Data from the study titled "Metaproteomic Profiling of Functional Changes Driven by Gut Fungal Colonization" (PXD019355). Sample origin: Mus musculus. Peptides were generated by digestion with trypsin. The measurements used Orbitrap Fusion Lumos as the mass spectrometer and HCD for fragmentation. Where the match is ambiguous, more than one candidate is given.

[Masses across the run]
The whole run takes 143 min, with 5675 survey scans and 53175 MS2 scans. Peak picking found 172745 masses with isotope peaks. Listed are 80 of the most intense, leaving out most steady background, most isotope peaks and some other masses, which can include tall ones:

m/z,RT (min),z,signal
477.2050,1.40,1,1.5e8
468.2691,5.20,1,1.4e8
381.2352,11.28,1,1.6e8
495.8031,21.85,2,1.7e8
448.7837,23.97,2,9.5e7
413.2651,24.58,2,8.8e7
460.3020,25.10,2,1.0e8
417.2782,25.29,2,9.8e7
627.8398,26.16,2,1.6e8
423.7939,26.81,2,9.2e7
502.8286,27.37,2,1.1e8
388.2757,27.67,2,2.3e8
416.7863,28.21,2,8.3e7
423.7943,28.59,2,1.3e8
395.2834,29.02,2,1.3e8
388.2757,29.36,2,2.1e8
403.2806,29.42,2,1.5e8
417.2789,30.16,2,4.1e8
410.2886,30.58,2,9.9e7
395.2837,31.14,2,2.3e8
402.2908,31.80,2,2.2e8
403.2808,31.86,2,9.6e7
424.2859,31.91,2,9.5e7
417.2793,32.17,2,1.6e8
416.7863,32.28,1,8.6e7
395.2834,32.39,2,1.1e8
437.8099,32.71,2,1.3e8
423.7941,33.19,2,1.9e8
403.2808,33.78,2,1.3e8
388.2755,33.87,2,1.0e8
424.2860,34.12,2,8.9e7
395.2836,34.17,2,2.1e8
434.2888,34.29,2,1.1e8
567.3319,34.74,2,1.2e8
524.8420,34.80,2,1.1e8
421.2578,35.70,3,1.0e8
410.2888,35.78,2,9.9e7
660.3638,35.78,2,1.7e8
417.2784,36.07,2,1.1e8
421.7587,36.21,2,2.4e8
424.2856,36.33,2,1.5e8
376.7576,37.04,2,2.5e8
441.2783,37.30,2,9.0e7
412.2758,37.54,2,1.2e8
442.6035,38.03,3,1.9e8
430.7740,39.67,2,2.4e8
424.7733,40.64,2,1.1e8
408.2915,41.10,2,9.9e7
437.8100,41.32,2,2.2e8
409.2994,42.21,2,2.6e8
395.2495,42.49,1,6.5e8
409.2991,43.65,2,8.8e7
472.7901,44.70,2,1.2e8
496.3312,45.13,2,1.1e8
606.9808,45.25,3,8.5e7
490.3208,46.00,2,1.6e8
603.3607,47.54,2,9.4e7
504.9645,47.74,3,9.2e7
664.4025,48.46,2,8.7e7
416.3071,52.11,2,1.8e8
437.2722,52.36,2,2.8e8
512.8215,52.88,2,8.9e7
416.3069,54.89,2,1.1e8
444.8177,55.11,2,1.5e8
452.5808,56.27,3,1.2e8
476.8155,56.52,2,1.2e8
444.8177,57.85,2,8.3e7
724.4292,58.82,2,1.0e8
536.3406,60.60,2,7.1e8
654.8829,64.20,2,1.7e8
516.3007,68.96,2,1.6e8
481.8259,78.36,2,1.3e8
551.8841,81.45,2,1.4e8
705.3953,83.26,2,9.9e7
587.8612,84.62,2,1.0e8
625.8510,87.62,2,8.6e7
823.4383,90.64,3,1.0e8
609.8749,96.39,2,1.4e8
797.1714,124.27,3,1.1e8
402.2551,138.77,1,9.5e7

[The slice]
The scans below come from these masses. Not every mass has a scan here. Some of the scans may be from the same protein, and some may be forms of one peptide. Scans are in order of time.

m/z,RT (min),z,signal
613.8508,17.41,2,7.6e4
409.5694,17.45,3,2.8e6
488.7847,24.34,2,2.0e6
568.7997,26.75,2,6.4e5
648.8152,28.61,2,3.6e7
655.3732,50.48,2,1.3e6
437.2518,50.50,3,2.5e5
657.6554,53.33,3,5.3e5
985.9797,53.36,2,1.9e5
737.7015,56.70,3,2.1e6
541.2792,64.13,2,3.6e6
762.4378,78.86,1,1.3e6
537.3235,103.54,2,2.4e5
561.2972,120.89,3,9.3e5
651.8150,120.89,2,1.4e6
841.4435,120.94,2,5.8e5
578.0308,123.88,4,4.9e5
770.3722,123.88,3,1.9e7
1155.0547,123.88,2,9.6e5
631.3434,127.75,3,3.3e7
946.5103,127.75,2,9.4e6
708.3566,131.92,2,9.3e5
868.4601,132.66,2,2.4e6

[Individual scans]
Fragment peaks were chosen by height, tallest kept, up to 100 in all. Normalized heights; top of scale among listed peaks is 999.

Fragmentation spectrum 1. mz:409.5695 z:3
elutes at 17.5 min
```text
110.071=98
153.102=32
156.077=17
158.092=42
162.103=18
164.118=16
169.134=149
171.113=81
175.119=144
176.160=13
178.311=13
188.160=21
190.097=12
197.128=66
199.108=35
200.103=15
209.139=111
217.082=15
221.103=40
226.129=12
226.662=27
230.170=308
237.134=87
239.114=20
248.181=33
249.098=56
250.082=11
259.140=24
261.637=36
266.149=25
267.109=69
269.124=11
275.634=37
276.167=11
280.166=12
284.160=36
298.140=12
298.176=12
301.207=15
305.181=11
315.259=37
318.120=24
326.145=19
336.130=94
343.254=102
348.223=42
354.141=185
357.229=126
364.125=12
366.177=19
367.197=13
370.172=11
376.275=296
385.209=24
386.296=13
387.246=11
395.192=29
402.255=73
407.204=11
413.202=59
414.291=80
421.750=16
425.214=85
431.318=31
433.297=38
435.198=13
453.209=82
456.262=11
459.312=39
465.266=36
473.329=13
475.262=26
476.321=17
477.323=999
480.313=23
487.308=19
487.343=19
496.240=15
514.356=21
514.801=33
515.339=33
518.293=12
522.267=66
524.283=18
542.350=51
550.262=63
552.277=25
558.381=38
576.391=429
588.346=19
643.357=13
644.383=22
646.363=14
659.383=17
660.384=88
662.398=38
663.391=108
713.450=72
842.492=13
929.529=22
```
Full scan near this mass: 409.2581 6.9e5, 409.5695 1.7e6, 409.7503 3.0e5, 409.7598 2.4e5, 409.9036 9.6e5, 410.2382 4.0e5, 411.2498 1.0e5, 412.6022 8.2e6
Peptide matches:
* TPVSEHVTK[TMT6plex] (0.99)
Peak labels: y1 +K[TMT6plex] at 376.275, y2 +T at 477.323, y3 +V at 576.391, y4 +H at 713.450, y4 2+ at 357.229, y5 +E at 842.492, y5 2+ at 421.750, y6 +S at 929.529, y6 2+ at 465.266, y7 2+ +V at 514.801, b2 +TP at 199.108, b3 +V at 298.176, b4 +S at 385.209, y2-H2O at 459.312, y3-H2O at 558.381, y4-H2O 2+ at 348.223, y6-H2O 2+ at 456.262, b3-H2O at 280.166, b4-H2O at 367.197, b5-H2O at 496.240, a2 at 171.113, int(PV-CO) at 169.134, int(PV) at 197.128, int(HV-CO) at 209.139, int(SE) at 217.082, int(HV) at 237.134, int(EH-CO) at 239.114, int(EH-H2O) at 249.098, int(PVS-H2O) at 266.149, int(EH) at 267.109, int(PVS) at 284.160, int(SEH-H2O) at 336.130, int(SEH) at 354.141, int(EHV) at 366.177, int(PVSE) at 413.202, int(VSEH) at 453.209, int(PVSEH) at 550.262, imm(H) at 110.071, intact tag at 230.170

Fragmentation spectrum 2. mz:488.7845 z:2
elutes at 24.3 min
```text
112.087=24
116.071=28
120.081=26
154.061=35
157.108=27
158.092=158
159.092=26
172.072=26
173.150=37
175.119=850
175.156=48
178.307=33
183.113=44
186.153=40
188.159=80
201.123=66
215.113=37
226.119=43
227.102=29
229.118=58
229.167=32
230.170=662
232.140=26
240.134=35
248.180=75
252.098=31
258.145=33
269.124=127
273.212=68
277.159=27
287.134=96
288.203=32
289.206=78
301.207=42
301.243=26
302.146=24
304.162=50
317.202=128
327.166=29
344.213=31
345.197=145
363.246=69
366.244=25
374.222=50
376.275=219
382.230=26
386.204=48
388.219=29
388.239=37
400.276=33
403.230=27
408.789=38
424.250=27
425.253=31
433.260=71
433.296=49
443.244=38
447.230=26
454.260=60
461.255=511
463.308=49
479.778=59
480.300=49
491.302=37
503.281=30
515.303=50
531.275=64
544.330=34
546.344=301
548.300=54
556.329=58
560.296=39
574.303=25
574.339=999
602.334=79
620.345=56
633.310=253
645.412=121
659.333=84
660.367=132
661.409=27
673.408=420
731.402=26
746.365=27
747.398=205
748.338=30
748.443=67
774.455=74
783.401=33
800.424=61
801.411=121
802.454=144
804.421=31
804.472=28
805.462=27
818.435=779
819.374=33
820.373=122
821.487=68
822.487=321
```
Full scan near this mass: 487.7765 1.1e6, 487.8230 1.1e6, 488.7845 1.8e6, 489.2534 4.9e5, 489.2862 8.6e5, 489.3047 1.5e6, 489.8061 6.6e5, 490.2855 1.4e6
Peptide matches:
* [TMT6plex]-SGSLVER (0.98)
Peak labels: y1 +R at 175.119, y2 +E at 304.162, y3 +V at 403.230, y6 +GSL at 660.367, b1 +[TMT6plex]-S at 317.202, b2 +G at 374.222, b3 +S at 461.255, b4 +L at 574.339, b5 +V at 673.408, b6 +E at 802.454, y1-H2O at 157.108, y1-NH3 at 158.092, y2-NH3 at 287.134, y3-NH3 at 386.204, b3-H2O at 443.244, b4-H2O at 556.329, a1 at 289.206, a3 at 433.260, a4 at 546.344, a5 at 645.412, a6 at 774.455, precursor-H2O 2+ at 479.778, int(GSL-H2O) at 240.134, int(GSL) at 258.145, imm(R-NH3) at 112.087, intact tag at 230.170

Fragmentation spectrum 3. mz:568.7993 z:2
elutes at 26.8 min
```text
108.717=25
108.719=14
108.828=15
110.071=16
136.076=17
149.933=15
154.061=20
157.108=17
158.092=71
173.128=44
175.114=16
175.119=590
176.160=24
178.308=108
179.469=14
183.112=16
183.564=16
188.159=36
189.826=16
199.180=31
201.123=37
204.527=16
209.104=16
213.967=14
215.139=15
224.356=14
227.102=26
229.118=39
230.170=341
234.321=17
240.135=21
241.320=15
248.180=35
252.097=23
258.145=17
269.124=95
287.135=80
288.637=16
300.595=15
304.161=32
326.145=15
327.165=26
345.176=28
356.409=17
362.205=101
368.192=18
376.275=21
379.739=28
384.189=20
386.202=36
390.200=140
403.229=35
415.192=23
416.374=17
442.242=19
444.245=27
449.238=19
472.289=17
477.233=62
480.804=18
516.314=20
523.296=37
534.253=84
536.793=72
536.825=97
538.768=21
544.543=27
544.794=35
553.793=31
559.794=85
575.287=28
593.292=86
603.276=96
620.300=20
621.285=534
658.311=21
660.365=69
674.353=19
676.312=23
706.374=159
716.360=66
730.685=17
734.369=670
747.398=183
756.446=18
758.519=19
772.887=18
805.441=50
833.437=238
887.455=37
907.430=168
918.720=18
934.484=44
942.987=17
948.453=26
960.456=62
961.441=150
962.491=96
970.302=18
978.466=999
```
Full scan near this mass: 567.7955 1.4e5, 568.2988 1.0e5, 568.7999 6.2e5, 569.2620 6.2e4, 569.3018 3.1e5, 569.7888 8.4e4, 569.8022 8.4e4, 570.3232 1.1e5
Against scan 2, this peptide measures about 160.03 Da heavier. The peaks in common include scan 2's y1, y2, y3 and y6. Moved by the same mass: scan 2's b1 to 477.233 (b2 here), b2 to 534.253 (b3 here), b3 to 621.285 (b4 here), b4 to 734.369 (b5 here), b5 to 833.437 (b6 here).
Peptide matches:
* [TMT6plex]-C[Carbamidomethyl]SGSLVER (0.99)
Peak labels: y1 +R at 175.119, y2 +E at 304.161, y3 +V at 403.229, y4 +L at 516.314, y6 +GS at 660.365, y7 +S at 747.398, b1 +[TMT6plex]-C[Carbamidomethyl] at 390.200, b2 +S at 477.233, b3 +G at 534.253, b4 +S at 621.285, b5 +L at 734.369, b6 +V at 833.437, y1-H2O at 157.108, y1-NH3 at 158.092, y2-NH3 at 287.135, y3-NH3 at 386.202, b4-H2O at 603.276, b5-H2O at 716.360, a1 at 362.205, a2 at 449.238, a4 at 593.292, a5 at 706.374, a6 at 805.441, precursor-H2O 2+ at 559.794, int(SL-CO) at 173.128, int(SL-H2O) at 183.112, int(SL) at 201.123, int(VE) at 229.118, int(GSL-H2O) at 240.135, int(GSL) at 258.145, int(SGSL) at 345.176, intact tag at 230.170

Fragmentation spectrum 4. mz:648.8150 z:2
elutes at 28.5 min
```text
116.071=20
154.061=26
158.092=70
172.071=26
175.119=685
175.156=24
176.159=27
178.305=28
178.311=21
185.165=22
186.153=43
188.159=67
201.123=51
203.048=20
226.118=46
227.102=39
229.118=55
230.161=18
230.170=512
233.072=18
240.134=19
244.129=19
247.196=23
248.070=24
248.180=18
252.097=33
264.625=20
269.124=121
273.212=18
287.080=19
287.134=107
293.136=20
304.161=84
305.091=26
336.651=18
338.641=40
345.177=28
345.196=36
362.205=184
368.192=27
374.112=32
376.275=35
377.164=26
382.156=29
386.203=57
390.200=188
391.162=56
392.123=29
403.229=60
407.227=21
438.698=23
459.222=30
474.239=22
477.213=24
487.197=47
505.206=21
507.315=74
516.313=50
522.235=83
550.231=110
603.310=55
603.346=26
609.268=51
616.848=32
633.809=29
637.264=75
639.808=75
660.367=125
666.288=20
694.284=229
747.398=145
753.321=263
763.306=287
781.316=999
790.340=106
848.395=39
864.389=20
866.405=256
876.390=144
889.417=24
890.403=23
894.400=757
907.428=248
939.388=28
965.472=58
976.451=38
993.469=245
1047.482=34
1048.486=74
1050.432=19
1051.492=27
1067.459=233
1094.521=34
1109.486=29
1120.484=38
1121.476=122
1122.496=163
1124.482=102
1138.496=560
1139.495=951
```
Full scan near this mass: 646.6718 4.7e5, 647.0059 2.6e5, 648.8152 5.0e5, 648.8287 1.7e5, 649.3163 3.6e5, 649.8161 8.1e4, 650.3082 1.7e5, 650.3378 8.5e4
Relative to scan 3, this peptide measures about 160.03 Da heavier. Recurring here: scan 3's b1, y1, y2, y3, y4, y6 and y7. Shifted by that mass: that scan's b2 to 637.264 (b3 here), b3 to 694.284 (b4 here), b4 to 781.316 (b5 here), b5 to 894.400 (b6 here), b6 to 993.469 (b7 here).
Peptide matches:
* [TMT6plex]-C[Carbamidomethyl]C[Carbamidomethyl]SGSLVER (0.99)
Peak labels: y1 +R at 175.119, y2 +E at 304.161, y3 +V at 403.229, y4 +L at 516.313, y5 +S at 603.346, y6 +G at 660.367, y7 +S at 747.398, y8 +C[Carbamidomethyl] at 907.428, b1 +[TMT6plex]-C[Carbamidomethyl] at 390.200, b2 +C[Carbamidomethyl] at 550.231, b3 +S at 637.264, b4 +G at 694.284, b5 +S at 781.316, b6 +L at 894.400, b7 +V at 993.469, y1-NH3 at 158.092, y2-NH3 at 287.134, y3-NH3 at 386.203, y8-H2O at 889.417, y8-NH3 at 890.403, b5-H2O at 763.306, b6-H2O at 876.390, a1 at 362.205, a2 at 522.235, a3 at 609.268, a4 at 666.288, a5 at 753.321, a6 at 866.405, a7 at 965.472, precursor-H2O 2+ at 639.808, int(SL) at 201.123, int(VE) at 229.118, int(C[Carbamidomethyl]S) at 248.070, int(C[Carbamidomethyl]SG-H2O) at 287.080, int(C[Carbamidomethyl]SG) at 305.091, int(SGSL) at 345.177, int(C[Carbamidomethyl]SGS) at 392.123, intact tag at 230.170

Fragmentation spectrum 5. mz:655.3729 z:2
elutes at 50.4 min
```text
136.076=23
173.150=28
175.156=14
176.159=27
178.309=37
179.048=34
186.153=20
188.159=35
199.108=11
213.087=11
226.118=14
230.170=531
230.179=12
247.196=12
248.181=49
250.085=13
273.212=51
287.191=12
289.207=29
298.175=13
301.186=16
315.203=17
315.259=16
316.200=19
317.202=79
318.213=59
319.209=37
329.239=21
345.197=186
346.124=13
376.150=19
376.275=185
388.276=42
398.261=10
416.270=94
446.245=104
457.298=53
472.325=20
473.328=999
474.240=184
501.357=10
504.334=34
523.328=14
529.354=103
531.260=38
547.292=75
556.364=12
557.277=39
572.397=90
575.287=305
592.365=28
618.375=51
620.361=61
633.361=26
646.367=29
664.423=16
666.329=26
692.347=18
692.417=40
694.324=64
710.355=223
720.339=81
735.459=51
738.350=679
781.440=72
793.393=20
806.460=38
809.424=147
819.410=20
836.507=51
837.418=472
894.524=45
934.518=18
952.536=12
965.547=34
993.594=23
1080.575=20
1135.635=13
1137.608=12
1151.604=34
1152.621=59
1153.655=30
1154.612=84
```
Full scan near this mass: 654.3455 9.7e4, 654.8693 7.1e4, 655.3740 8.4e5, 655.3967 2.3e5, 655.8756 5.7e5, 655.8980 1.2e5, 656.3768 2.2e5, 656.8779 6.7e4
Peptide matches:
* [TMT6plex]-DETYVPK[TMT6plex] (0.99)
Peak labels: y1 +K[TMT6plex] at 376.275, y2 +P at 473.328, y3 +V at 572.397, y4 +Y at 735.459, y5 +T at 836.507, y6 +E at 965.547, b1 +[TMT6plex]-D at 345.197, b2 +E at 474.240, b3 +T at 575.287, b4 +Y at 738.350, b5 +V at 837.418, b3-H2O at 557.277, b4-H2O at 720.339, b5-H2O at 819.410, a1 at 317.202, a2 at 446.245, a3 at 547.292, a4 at 710.355, a5 at 809.424, precursor-H2O 2+ at 646.367, imm(Y) at 136.076, intact tag at 230.170

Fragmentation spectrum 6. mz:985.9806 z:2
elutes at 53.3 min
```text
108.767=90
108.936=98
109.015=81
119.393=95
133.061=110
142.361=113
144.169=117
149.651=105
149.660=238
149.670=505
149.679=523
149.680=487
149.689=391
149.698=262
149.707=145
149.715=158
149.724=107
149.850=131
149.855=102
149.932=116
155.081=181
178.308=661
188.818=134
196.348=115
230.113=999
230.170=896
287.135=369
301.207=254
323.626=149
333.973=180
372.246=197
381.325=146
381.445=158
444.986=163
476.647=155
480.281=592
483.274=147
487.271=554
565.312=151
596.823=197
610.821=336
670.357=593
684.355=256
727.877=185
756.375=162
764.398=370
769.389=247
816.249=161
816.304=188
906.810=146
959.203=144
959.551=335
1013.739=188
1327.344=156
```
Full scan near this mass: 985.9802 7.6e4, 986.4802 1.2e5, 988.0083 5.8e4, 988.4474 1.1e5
Peptide matches:
* [TMT6plex]-AADK[TMT6plex]DTC[Carbamidomethyl]FSTEGPN (0.99)
Peak labels: y1 +N at 133.061, y2 +P at 230.113, y3 +G at 287.135, b1 +[TMT6plex]-A at 301.207, b2 +A at 372.246, b3 +D at 487.271, b5 +K[TMT6plex]D at 959.551, b7 2+ +TC[Carbamidomethyl] at 610.821, b8 2+ +F at 684.355, b9 2+ +S at 727.877, b10-H2O 2+ at 769.389, intact tag at 230.170

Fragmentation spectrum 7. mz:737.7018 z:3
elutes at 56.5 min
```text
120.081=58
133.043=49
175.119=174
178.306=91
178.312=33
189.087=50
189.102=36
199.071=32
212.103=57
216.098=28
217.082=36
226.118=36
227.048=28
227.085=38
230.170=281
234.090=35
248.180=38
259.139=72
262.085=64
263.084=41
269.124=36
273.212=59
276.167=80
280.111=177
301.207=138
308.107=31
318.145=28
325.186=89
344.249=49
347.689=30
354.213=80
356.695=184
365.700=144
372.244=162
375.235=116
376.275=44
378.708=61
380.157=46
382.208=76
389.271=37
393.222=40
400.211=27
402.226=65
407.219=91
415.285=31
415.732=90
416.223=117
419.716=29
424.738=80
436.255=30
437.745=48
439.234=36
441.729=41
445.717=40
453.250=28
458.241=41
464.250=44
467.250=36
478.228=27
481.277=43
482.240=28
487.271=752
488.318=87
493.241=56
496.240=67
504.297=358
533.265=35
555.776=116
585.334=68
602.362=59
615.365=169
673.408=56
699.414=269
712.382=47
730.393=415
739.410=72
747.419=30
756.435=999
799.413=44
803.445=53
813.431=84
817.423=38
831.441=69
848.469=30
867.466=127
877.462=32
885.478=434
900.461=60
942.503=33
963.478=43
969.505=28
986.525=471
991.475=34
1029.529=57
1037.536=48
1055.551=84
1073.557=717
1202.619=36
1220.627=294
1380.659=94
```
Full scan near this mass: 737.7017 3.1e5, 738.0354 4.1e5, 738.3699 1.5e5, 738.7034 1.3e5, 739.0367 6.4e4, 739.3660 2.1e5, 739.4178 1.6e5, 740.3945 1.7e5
Peptide matches:
* AADK[TMT6plex]DTC[Carbamidomethyl]FSTEGPNLVTR (0.99)
Peak labels: y1 +R at 175.119, y2 +T at 276.167, y3 +V at 375.235, y4 +L at 488.318, y5 +N at 602.362, y6 +P at 699.414, y7 +G at 756.435, y8 +E at 885.478, y9 +T at 986.525, y10 +S at 1073.557, y11 +F at 1220.627, y12 +C[Carbamidomethyl] at 1380.659, b4 at 615.365, b5 +D at 730.393, b5 2+ at 365.700, b6 +T at 831.441, b6 2+ at 416.223, b7 +C[Carbamidomethyl] at 991.475, b7 2+ at 496.240, y2-NH3 at 259.139, y5-NH3 at 585.334, y7-NH3 at 739.410, y8-H2O at 867.466, y9-NH3 at 969.505, y10-H2O at 1055.551, y11-H2O at 1202.619, b5-H2O at 712.382, b5-H2O 2+ at 356.695, b6-H2O at 813.431, b6-H2O 2+ at 407.219, a6 at 803.445, a7 at 963.478, int(ST) at 189.087, int(DT-H2O) at 199.071, int(PN) at 212.103, int(DT) at 217.082, int(TC[Carbamidomethyl]-CO) at 234.090, int(TC[Carbamidomethyl]) at 262.085, int(GPN) at 269.124, int(C[Carbamidomethyl]F-CO) at 280.111, int(C[Carbamidomethyl]F) at 308.107, int(PNL) at 325.186, int(GPNL) at 382.208, imm(F) at 120.081, imm(C(cam)) at 133.043, intact tag at 230.170

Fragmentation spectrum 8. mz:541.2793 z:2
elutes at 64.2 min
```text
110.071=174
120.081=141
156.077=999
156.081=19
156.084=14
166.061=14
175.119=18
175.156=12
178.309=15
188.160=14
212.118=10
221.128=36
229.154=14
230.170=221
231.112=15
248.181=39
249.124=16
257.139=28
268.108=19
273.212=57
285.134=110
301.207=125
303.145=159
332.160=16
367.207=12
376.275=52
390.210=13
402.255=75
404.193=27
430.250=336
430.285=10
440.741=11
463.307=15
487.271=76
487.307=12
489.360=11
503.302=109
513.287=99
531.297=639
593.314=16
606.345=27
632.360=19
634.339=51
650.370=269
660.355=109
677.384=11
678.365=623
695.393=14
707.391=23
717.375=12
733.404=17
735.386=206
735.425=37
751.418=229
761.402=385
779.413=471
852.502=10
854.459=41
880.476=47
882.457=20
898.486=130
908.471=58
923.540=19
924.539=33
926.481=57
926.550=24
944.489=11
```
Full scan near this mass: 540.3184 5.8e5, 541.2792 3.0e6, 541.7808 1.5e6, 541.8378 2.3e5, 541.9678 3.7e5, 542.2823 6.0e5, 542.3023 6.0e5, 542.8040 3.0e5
Peptide matches:
* [TMT6plex]-AETFTFH (0.99)
Peak labels: y1 +H at 156.077, y2 +F at 303.145, y3 +T at 404.193, b1 +[TMT6plex]-A at 301.207, b2 +E at 430.250, b3 +T at 531.297, b4 +F at 678.365, b5 +T at 779.413, b6 +F at 926.481, y2-H2O at 285.134, b3-H2O at 513.287, b4-H2O at 660.355, b5-H2O at 761.402, b6-H2O at 908.471, a1 at 273.212, a2 at 402.255, a3 at 503.302, a4 at 650.370, a5 at 751.418, a6 at 898.486, int(TF-CO) at 221.128, int(TF-H2O) at 231.112, int(TF) at 249.124, imm(H) at 110.071, imm(F) at 120.081, intact tag at 230.170

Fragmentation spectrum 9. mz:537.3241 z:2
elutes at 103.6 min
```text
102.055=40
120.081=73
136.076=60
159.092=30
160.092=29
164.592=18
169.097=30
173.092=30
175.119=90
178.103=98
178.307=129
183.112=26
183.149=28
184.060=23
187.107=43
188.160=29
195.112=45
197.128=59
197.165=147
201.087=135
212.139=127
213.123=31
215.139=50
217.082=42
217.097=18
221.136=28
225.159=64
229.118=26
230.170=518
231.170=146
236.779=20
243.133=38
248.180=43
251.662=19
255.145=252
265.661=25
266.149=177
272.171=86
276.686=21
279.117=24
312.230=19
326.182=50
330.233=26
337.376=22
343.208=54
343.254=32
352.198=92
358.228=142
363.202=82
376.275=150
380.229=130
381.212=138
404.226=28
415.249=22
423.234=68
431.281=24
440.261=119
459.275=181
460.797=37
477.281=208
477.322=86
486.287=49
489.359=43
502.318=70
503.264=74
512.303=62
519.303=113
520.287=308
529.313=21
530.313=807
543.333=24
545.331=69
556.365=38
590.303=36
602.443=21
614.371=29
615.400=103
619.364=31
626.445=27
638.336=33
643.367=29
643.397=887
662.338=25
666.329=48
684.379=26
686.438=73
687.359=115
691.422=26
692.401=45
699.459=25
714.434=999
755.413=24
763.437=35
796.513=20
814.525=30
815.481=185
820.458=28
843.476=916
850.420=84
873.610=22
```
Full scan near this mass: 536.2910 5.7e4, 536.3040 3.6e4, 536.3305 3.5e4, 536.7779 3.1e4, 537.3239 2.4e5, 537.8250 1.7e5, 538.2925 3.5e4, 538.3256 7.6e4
Peptide matches:
* [TMT6plex]-QTALAELV (0.95)
Peak labels: y2 +LV at 231.170, b1 +[TMT6plex]-Q at 358.228, b2 +T at 459.275, b3 +A at 530.313, b4 +L at 643.397, b5 +A at 714.434, b6 +E at 843.476, b3-H2O at 512.303, a1 at 330.233, a2 at 431.281, a3 at 502.318, a4 at 615.400, a5 at 686.438, a6 at 815.481, int(TA) at 173.092, int(AE) at 201.087, int(EL-CO) at 215.139, int(EL) at 243.133, imm(E) at 102.055, intact tag at 230.170

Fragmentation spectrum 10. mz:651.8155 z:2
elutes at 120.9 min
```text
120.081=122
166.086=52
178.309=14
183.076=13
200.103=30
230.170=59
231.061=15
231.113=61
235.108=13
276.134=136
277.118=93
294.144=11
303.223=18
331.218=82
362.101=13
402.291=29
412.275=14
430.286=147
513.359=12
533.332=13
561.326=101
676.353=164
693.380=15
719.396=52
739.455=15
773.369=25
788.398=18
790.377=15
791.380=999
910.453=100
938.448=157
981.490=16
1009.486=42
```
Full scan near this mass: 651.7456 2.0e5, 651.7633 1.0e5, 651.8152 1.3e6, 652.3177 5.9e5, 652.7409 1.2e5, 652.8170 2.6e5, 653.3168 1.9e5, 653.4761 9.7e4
Peptide matches:
* [TMT6plex]-TVMDDFAQF (0.99)
Peak labels: y1 +F at 166.086, y2 +Q at 294.144, b1 +[TMT6plex]-T at 331.218, b2 +V at 430.286, b3 +M at 561.326, b4 +D at 676.353, b5 +D at 791.380, b6 +F at 938.448, b7 +A at 1009.486, y2-H2O at 276.134, y2-NH3 at 277.118, b2-H2O at 412.275, b5-H2O at 773.369, a1 at 303.223, a2 at 402.291, a3 at 533.332, a6 at 910.453, a7 at 981.490, int(AQ) at 200.103, int(DD) at 231.061, int(MDD) at 362.101, imm(F) at 120.081, intact tag at 230.170

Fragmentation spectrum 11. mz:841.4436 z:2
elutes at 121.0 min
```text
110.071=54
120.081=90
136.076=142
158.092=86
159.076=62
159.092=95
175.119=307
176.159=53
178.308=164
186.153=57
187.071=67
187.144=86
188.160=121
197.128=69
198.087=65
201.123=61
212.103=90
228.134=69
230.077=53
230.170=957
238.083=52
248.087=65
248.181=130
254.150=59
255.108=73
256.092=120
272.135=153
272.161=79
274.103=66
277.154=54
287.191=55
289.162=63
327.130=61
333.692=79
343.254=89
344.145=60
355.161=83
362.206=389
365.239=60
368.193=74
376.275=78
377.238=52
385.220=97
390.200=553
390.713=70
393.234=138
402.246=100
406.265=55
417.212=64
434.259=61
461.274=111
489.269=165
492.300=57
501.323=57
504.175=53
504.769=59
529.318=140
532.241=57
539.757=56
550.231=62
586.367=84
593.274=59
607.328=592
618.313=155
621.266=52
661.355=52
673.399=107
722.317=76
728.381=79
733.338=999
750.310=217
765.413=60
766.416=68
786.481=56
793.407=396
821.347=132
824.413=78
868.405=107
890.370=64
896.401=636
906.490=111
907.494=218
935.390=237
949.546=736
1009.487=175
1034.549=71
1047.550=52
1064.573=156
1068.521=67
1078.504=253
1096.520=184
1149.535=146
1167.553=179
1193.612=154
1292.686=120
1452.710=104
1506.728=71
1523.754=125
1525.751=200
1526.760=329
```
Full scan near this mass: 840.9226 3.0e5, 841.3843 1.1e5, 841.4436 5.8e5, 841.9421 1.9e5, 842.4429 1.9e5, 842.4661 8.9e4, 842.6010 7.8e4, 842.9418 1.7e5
Peptide matches:
* [TMT6plex]-C[Carbamidomethyl]VEDYLSAILNR (0.99)
Peak labels: y1 +R at 175.119, y2 +N at 289.162, y3 +L at 402.246, y5 +AI at 586.367, y6 +S at 673.399, y7 +L at 786.481, y8 +Y at 949.546, y9 +D at 1064.573, y10 +E at 1193.612, y11 +V at 1292.686, b1 +[TMT6plex]-C[Carbamidomethyl] at 390.200, b2 +V at 489.269, b3 +E at 618.313, b4 +D at 733.338, b5 +Y at 896.401, b6 +L at 1009.487, b7 +S at 1096.520, b8 +A at 1167.553, y1-NH3 at 158.092, y2-NH3 at 272.135, y3-NH3 at 385.220, y9-NH3 at 1047.550, b7-H2O at 1078.504, b8-H2O at 1149.535, a1 at 362.206, a2 at 461.274, a5 at 868.405, a7 at 1068.521, int(SA) at 159.076, int(LS) at 201.123, int(LN) at 228.134, int(LSA-H2O) at 254.150, int(LSA) at 272.161, int(YL) at 277.154, int(VED) at 344.145, imm(Y) at 136.076, intact tag at 230.170

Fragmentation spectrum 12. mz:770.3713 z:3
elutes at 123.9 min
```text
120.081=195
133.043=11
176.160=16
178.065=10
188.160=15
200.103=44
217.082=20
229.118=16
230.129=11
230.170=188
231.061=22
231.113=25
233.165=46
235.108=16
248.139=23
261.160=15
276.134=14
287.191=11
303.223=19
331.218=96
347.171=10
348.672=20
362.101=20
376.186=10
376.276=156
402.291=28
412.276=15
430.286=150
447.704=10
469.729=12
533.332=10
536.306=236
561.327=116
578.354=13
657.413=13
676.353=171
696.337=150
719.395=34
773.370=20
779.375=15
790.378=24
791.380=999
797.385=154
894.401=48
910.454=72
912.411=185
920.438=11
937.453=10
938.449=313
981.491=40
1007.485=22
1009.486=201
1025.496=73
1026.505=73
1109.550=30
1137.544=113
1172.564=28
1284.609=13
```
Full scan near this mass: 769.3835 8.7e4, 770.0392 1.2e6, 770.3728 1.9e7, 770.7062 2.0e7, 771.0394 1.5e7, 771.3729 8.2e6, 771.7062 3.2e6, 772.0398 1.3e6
Compared with scan 10, the neutral mass is about 1006.48 Da heavier. Recurring here: scan 10's b1, b2, b3, b4, b5, b6 and b7. Moved by the same mass: that scan's y1 to 1172.564 (y7 here).
Peptide matches:
* [TMT6plex]-TVMDDFAQFLDTC[Carbamidomethyl]C[Carbamidomethyl]K[TMT6plex] (0.99)
Peak labels: y1 +K[TMT6plex] at 376.276, y2 +C[Carbamidomethyl] at 536.306, y3 +C[Carbamidomethyl] at 696.337, y3 2+ at 348.672, y4 +T at 797.385, y5 +D at 912.411, y6 +L at 1025.496, y7 +F at 1172.564, b1 +[TMT6plex]-T at 331.218, b2 +V at 430.286, b3 +M at 561.327, b4 +D at 676.353, b5 +D at 791.380, b6 +F at 938.449, b7 +A at 1009.486, b8 +Q at 1137.544, b9 +F at 1284.609, y4-H2O at 779.375, y5-H2O at 894.401, y5-H2O 2+ at 447.704, y6-H2O at 1007.485, b2-H2O at 412.276, b5-H2O at 773.370, b6-H2O at 920.438, a1 at 303.223, a2 at 402.291, a3 at 533.332, a6 at 910.454, a7 at 981.491, a8 at 1109.550, int(AQ) at 200.103, int(DT) at 217.082, int(LD) at 229.118, int(DD) at 231.061, int(FL-CO) at 233.165, int(QF-CO) at 248.139, int(FL) at 261.160, int(QF) at 276.134, int(FAQ) at 347.171, int(MDD) at 362.101, int(FLD) at 376.186, imm(F) at 120.081, imm(C(cam)) at 133.043, intact tag at 230.170, y6 isotope at 1026.505

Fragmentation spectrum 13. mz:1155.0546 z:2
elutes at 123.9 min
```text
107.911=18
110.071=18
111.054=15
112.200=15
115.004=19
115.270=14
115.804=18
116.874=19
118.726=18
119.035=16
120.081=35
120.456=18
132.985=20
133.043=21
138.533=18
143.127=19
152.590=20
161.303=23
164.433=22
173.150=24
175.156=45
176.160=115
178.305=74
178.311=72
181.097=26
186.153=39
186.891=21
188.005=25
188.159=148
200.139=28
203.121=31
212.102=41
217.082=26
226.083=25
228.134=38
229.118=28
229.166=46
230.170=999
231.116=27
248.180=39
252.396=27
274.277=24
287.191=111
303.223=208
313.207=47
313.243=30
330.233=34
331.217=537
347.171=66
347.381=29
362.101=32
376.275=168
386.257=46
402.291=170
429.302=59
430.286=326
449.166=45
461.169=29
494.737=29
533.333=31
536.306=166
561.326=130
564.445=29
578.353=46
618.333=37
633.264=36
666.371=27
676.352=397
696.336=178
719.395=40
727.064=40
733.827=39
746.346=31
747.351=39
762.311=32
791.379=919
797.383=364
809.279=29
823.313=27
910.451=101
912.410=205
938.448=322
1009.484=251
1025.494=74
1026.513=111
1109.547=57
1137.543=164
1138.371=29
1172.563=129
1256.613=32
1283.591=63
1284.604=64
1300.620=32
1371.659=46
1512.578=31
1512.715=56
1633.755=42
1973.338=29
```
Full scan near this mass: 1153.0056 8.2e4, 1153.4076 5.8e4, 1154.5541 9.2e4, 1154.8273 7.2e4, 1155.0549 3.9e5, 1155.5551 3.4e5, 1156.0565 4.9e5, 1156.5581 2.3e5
Same neutral mass as scan 12, in a different charge state and at about the same time. Shared peaks include that scan's b9, y1, y2, y3, y4, y5, y6 and y7.
Peptide matches:
* [TMT6plex]-TVMDDFAQFLDTC[Carbamidomethyl]C[Carbamidomethyl]K[TMT6plex] (0.99)
Peak labels: y1 +K[TMT6plex] at 376.275, y2 +C[Carbamidomethyl] at 536.306, y3 +C[Carbamidomethyl] at 696.336, y4 +T at 797.383, y5 +D at 912.410, y6 +L at 1025.494, y7 +F at 1172.563, y8 +Q at 1300.620, y9 +A at 1371.659, y11 +DF at 1633.755, b1 +[TMT6plex]-T at 331.217, b2 +V at 430.286, b3 +M at 561.326, b4 +D at 676.352, b5 +D at 791.379, b6 +F at 938.448, b7 +A at 1009.484, b8 +Q at 1137.543, b9 +F at 1284.604, b11 +LD at 1512.715, y8-NH3 at 1283.591, a1 at 303.223, a2 at 402.291, a3 at 533.333, a6 at 910.451, a8 at 1109.547, a9 at 1256.613, int(VM-CO) at 203.121, int(DT) at 217.082, int(LD) at 229.118, int(VM) at 231.116, int(FAQ) at 347.171, int(MDD) at 362.101, int(DDFA) at 449.166, int(VMDD) at 461.169, imm(F) at 120.081, imm(C(cam)) at 133.043, intact tag at 230.170

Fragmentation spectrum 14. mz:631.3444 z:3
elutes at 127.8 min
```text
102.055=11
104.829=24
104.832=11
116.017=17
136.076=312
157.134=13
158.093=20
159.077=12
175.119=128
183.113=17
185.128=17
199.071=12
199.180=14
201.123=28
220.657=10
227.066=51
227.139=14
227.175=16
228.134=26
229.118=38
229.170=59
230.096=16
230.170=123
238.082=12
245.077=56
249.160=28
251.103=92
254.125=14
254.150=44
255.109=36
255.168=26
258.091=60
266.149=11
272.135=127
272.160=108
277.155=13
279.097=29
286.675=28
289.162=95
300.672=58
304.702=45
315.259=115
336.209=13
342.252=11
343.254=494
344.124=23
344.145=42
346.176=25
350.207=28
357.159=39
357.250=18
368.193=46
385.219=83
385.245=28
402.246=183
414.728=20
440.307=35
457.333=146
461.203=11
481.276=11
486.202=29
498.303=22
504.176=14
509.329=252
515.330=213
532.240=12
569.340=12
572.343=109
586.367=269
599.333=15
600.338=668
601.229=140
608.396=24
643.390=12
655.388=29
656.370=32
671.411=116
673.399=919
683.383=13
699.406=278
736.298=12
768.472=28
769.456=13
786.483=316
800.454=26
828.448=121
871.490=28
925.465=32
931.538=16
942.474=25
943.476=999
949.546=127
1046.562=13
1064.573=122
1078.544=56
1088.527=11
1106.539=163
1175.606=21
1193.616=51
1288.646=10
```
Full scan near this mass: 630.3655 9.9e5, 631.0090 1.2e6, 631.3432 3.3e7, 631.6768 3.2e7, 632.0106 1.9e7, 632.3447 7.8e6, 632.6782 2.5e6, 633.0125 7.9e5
Relative to scan 11, this peptide measures about 210.14 Da heavier. Shared peaks include scan 11's y2, y3, y5, y6, y7, y8, y9 and y10. Moved by the same mass: that scan's b1 to 600.338 (b3 here), b2 to 699.406 (b4 here), b3 to 828.448 (b5 here), b4 to 943.476 (b6 here), b5 to 1106.539 (b7 here).
Peptide matches:
* [TMT6plex]-LPC[Carbamidomethyl]VEDYLSAILNR (0.99)
Peak labels: y1 +R at 175.119, y2 +N at 289.162, y3 +L at 402.246, y4 +I at 515.330, y5 +A at 586.367, y6 +S at 673.399, y7 +L at 786.483, y8 +Y at 949.546, y9 +D at 1064.573, y10 +E at 1193.616, b1 +[TMT6plex]-L at 343.254, b2 +P at 440.307, b3 +C[Carbamidomethyl] at 600.338, b4 +V at 699.406, b5 +E at 828.448, b6 +D at 943.476, b7 +Y at 1106.539, y1-NH3 at 158.093, y2-NH3 at 272.135, y3-NH3 at 385.219, y4-NH3 at 498.303, y5-NH3 at 569.340, y6-H2O at 655.388, y6-NH3 at 656.370, y7-H2O at 768.472, y7-NH3 at 769.456, y8-H2O at 931.538, y9-H2O at 1046.562, y10-H2O at 1175.606, b6-H2O at 925.465, b7-H2O at 1088.527, b9-H2O at 1288.646, a1 at 315.259, a3 at 572.343, a4 at 671.411, a5 at 800.454, a7 at 1078.544, int(AI-CO) at 157.134, int(SA) at 159.077, int(LS-H2O) at 183.113, int(AI) at 185.128, int(IL-CO) at 199.180, int(LS) at 201.123, int(ED-H2O) at 227.066, int(IL) at 227.175, int(LN) at 228.134, int(VE) at 229.118, int(PC[Carbamidomethyl]-CO) at 230.096, int(ED) at 245.077, int(YL-CO) at 249.160, int(DY-CO) at 251.103, int(LSA-H2O) at 254.150, int(PC[Carbamidomethyl]) at 258.091, int(LSA) at 272.160, int(YL) at 277.155, int(DY) at 279.097, int(VED) at 344.145, int(PC[Carbamidomethyl]V) at 357.159, int(LSAI) at 385.245, int(PC[Carbamidomethyl]VE) at 486.202, int(C[Carbamidomethyl]VED) at 504.176, int(PC[Carbamidomethyl]VED) at 601.229, imm(E) at 102.055, imm(Y) at 136.076, intact tag at 230.170

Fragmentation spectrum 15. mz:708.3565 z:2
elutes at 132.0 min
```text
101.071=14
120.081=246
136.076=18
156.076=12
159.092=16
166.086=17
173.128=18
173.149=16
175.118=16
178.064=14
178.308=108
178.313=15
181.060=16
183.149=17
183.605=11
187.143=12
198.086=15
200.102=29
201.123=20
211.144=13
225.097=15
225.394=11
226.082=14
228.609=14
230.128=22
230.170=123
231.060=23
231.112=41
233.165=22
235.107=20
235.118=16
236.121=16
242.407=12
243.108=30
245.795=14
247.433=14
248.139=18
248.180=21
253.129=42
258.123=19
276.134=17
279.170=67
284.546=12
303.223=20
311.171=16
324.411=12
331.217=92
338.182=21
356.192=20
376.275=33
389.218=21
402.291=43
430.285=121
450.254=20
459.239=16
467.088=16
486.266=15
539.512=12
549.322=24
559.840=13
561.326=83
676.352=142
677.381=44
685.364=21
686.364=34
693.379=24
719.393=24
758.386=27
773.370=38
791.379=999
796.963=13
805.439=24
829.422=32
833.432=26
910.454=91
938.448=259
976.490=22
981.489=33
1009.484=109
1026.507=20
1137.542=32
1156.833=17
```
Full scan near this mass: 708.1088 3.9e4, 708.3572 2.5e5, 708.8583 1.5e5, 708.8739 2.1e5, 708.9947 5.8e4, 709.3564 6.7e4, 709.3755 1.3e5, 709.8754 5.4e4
Against scan 10, this peptide measures about 113.08 Da heavier. The peaks in common include scan 10's b1, b2, b3, b4, b5, b6 and b7. Shifted by that mass: that scan's y1 to 279.170 (y2 here).
Peptide matches:
* [TMT6plex]-TVMDDFAQFL (0.99)
Peak labels: y2 +FL at 279.170, b1 +[TMT6plex]-T at 331.217, b2 +V at 430.285, b3 +M at 561.326, b4 +D at 676.352, b5 +D at 791.379, b6 +F at 938.448, b7 +A at 1009.484, b8 +Q at 1137.542, y3-H2O at 389.218, b5-H2O at 773.370, a1 at 303.223, a2 at 402.291, a6 at 910.454, a7 at 981.489, int(AQ) at 200.102, int(DD) at 231.060, int(QF-CO) at 248.139, int(QF) at 276.134, imm(Q) at 101.071, imm(F) at 120.081, intact tag at 230.170

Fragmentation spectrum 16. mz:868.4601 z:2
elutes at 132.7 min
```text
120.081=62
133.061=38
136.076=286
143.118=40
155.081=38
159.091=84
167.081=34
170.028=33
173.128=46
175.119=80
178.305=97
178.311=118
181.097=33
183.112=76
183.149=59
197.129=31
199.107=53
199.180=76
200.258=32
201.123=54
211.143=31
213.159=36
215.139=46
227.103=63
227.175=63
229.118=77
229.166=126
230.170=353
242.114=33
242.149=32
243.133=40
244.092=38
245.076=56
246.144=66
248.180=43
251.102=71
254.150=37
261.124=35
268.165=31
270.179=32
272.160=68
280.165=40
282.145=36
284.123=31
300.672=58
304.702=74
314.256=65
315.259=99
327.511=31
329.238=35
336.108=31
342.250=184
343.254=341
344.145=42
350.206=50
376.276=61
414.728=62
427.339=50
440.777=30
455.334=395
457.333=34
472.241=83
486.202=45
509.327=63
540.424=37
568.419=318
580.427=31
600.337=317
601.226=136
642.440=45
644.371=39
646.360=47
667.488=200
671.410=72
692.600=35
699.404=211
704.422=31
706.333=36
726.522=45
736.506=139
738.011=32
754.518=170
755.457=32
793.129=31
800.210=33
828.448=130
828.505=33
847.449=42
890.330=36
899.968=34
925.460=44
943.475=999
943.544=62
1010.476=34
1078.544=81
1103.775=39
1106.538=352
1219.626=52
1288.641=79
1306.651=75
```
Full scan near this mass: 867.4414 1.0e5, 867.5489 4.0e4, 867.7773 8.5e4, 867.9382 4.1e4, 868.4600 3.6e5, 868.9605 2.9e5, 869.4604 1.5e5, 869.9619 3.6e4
Against scan 14, this peptide measures about 156.11 Da lighter. Recurring here: scan 14's b1, b3, b4, b5, b6 and b7. Moved by the same mass: scan 14's y2 to 133.061 (y1 here), y3 to 246.144 (y2 here).
Peptide matches:
* [TMT6plex]-LPC[Carbamidomethyl]VEDYLSAILN (0.99)
Peak labels: y1 +N at 133.061, y2 +L at 246.144, b1 +[TMT6plex]-L at 343.254, b3 +PC[Carbamidomethyl] at 600.337, b4 +V at 699.404, b5 +E at 828.448, b6 +D at 943.475, b7 +Y at 1106.538, b8 +L at 1219.626, b9 +S at 1306.651, y2-NH3 at 229.118, b6-H2O at 925.460, b9-H2O at 1288.641, a1 at 315.259, a4 at 671.410, a7 at 1078.544, int(LSA-H2O) at 254.150, int(LSA) at 272.160, int(VED) at 344.145, int(PC[Carbamidomethyl]VE) at 486.202, int(PC[Carbamidomethyl]VED) at 601.226, imm(Y) at 136.076, intact tag at 230.170

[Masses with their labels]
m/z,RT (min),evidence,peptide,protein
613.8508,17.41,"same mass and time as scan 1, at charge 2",TPVSEHVTK[TMT6plex],Alb
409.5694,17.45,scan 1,TPVSEHVTK[TMT6plex],Alb
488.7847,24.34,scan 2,[TMT6plex]-SGSLVER,Alb
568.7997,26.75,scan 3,[TMT6plex]-C[Carbamidomethyl]SGSLVER,Alb
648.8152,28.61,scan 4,[TMT6plex]-C[Carbamidomethyl]C[Carbamidomethyl]SGSLVER,Alb
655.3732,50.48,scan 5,[TMT6plex]-DETYVPK[TMT6plex],Alb
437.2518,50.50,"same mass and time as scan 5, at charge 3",[TMT6plex]-DETYVPK[TMT6plex],Alb
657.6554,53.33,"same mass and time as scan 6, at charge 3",[TMT6plex]-AADK[TMT6plex]DTC[Carbamidomethyl]FSTEGPN,Alb
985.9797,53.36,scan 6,[TMT6plex]-AADK[TMT6plex]DTC[Carbamidomethyl]FSTEGPN,Alb
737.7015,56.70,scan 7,AADK[TMT6plex]DTC[Carbamidomethyl]FSTEGPNLVTR,Alb
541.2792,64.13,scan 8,[TMT6plex]-AETFTFH,Alb
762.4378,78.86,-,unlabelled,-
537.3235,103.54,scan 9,[TMT6plex]-QTALAELV,Alb
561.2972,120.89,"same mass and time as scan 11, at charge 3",[TMT6plex]-C[Carbamidomethyl]VEDYLSAILNR,Alb
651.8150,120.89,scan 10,[TMT6plex]-TVMDDFAQF,Alb
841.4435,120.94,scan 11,[TMT6plex]-C[Carbamidomethyl]VEDYLSAILNR,Alb
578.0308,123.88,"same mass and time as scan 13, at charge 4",[TMT6plex]-TVMDDFAQFLDTC[Carbamidomethyl]C[Carbamidomethyl]K[TMT6plex],Alb
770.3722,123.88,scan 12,[TMT6plex]-TVMDDFAQFLDTC[Carbamidomethyl]C[Carbamidomethyl]K[TMT6plex],Alb
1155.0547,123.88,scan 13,[TMT6plex]-TVMDDFAQFLDTC[Carbamidomethyl]C[Carbamidomethyl]K[TMT6plex],Alb
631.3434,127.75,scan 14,[TMT6plex]-LPC[Carbamidomethyl]VEDYLSAILNR,Alb
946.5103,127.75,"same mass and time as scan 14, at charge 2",[TMT6plex]-LPC[Carbamidomethyl]VEDYLSAILNR,Alb
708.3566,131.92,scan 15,[TMT6plex]-TVMDDFAQFL,Alb
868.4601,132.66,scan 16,[TMT6plex]-LPC[Carbamidomethyl]VEDYLSAILN,Alb

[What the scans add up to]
- Scans 1, 2, 3, 4, 5, 6, 7, 8, 9, 10, 11, 12, 13, 14, 15 and 16: 15 peptides of Albumin (Alb, P07724). These scans cover residues 470-483, 491-508, 518-524, 528-534, 550-557 and 570-602 of its 608 residues.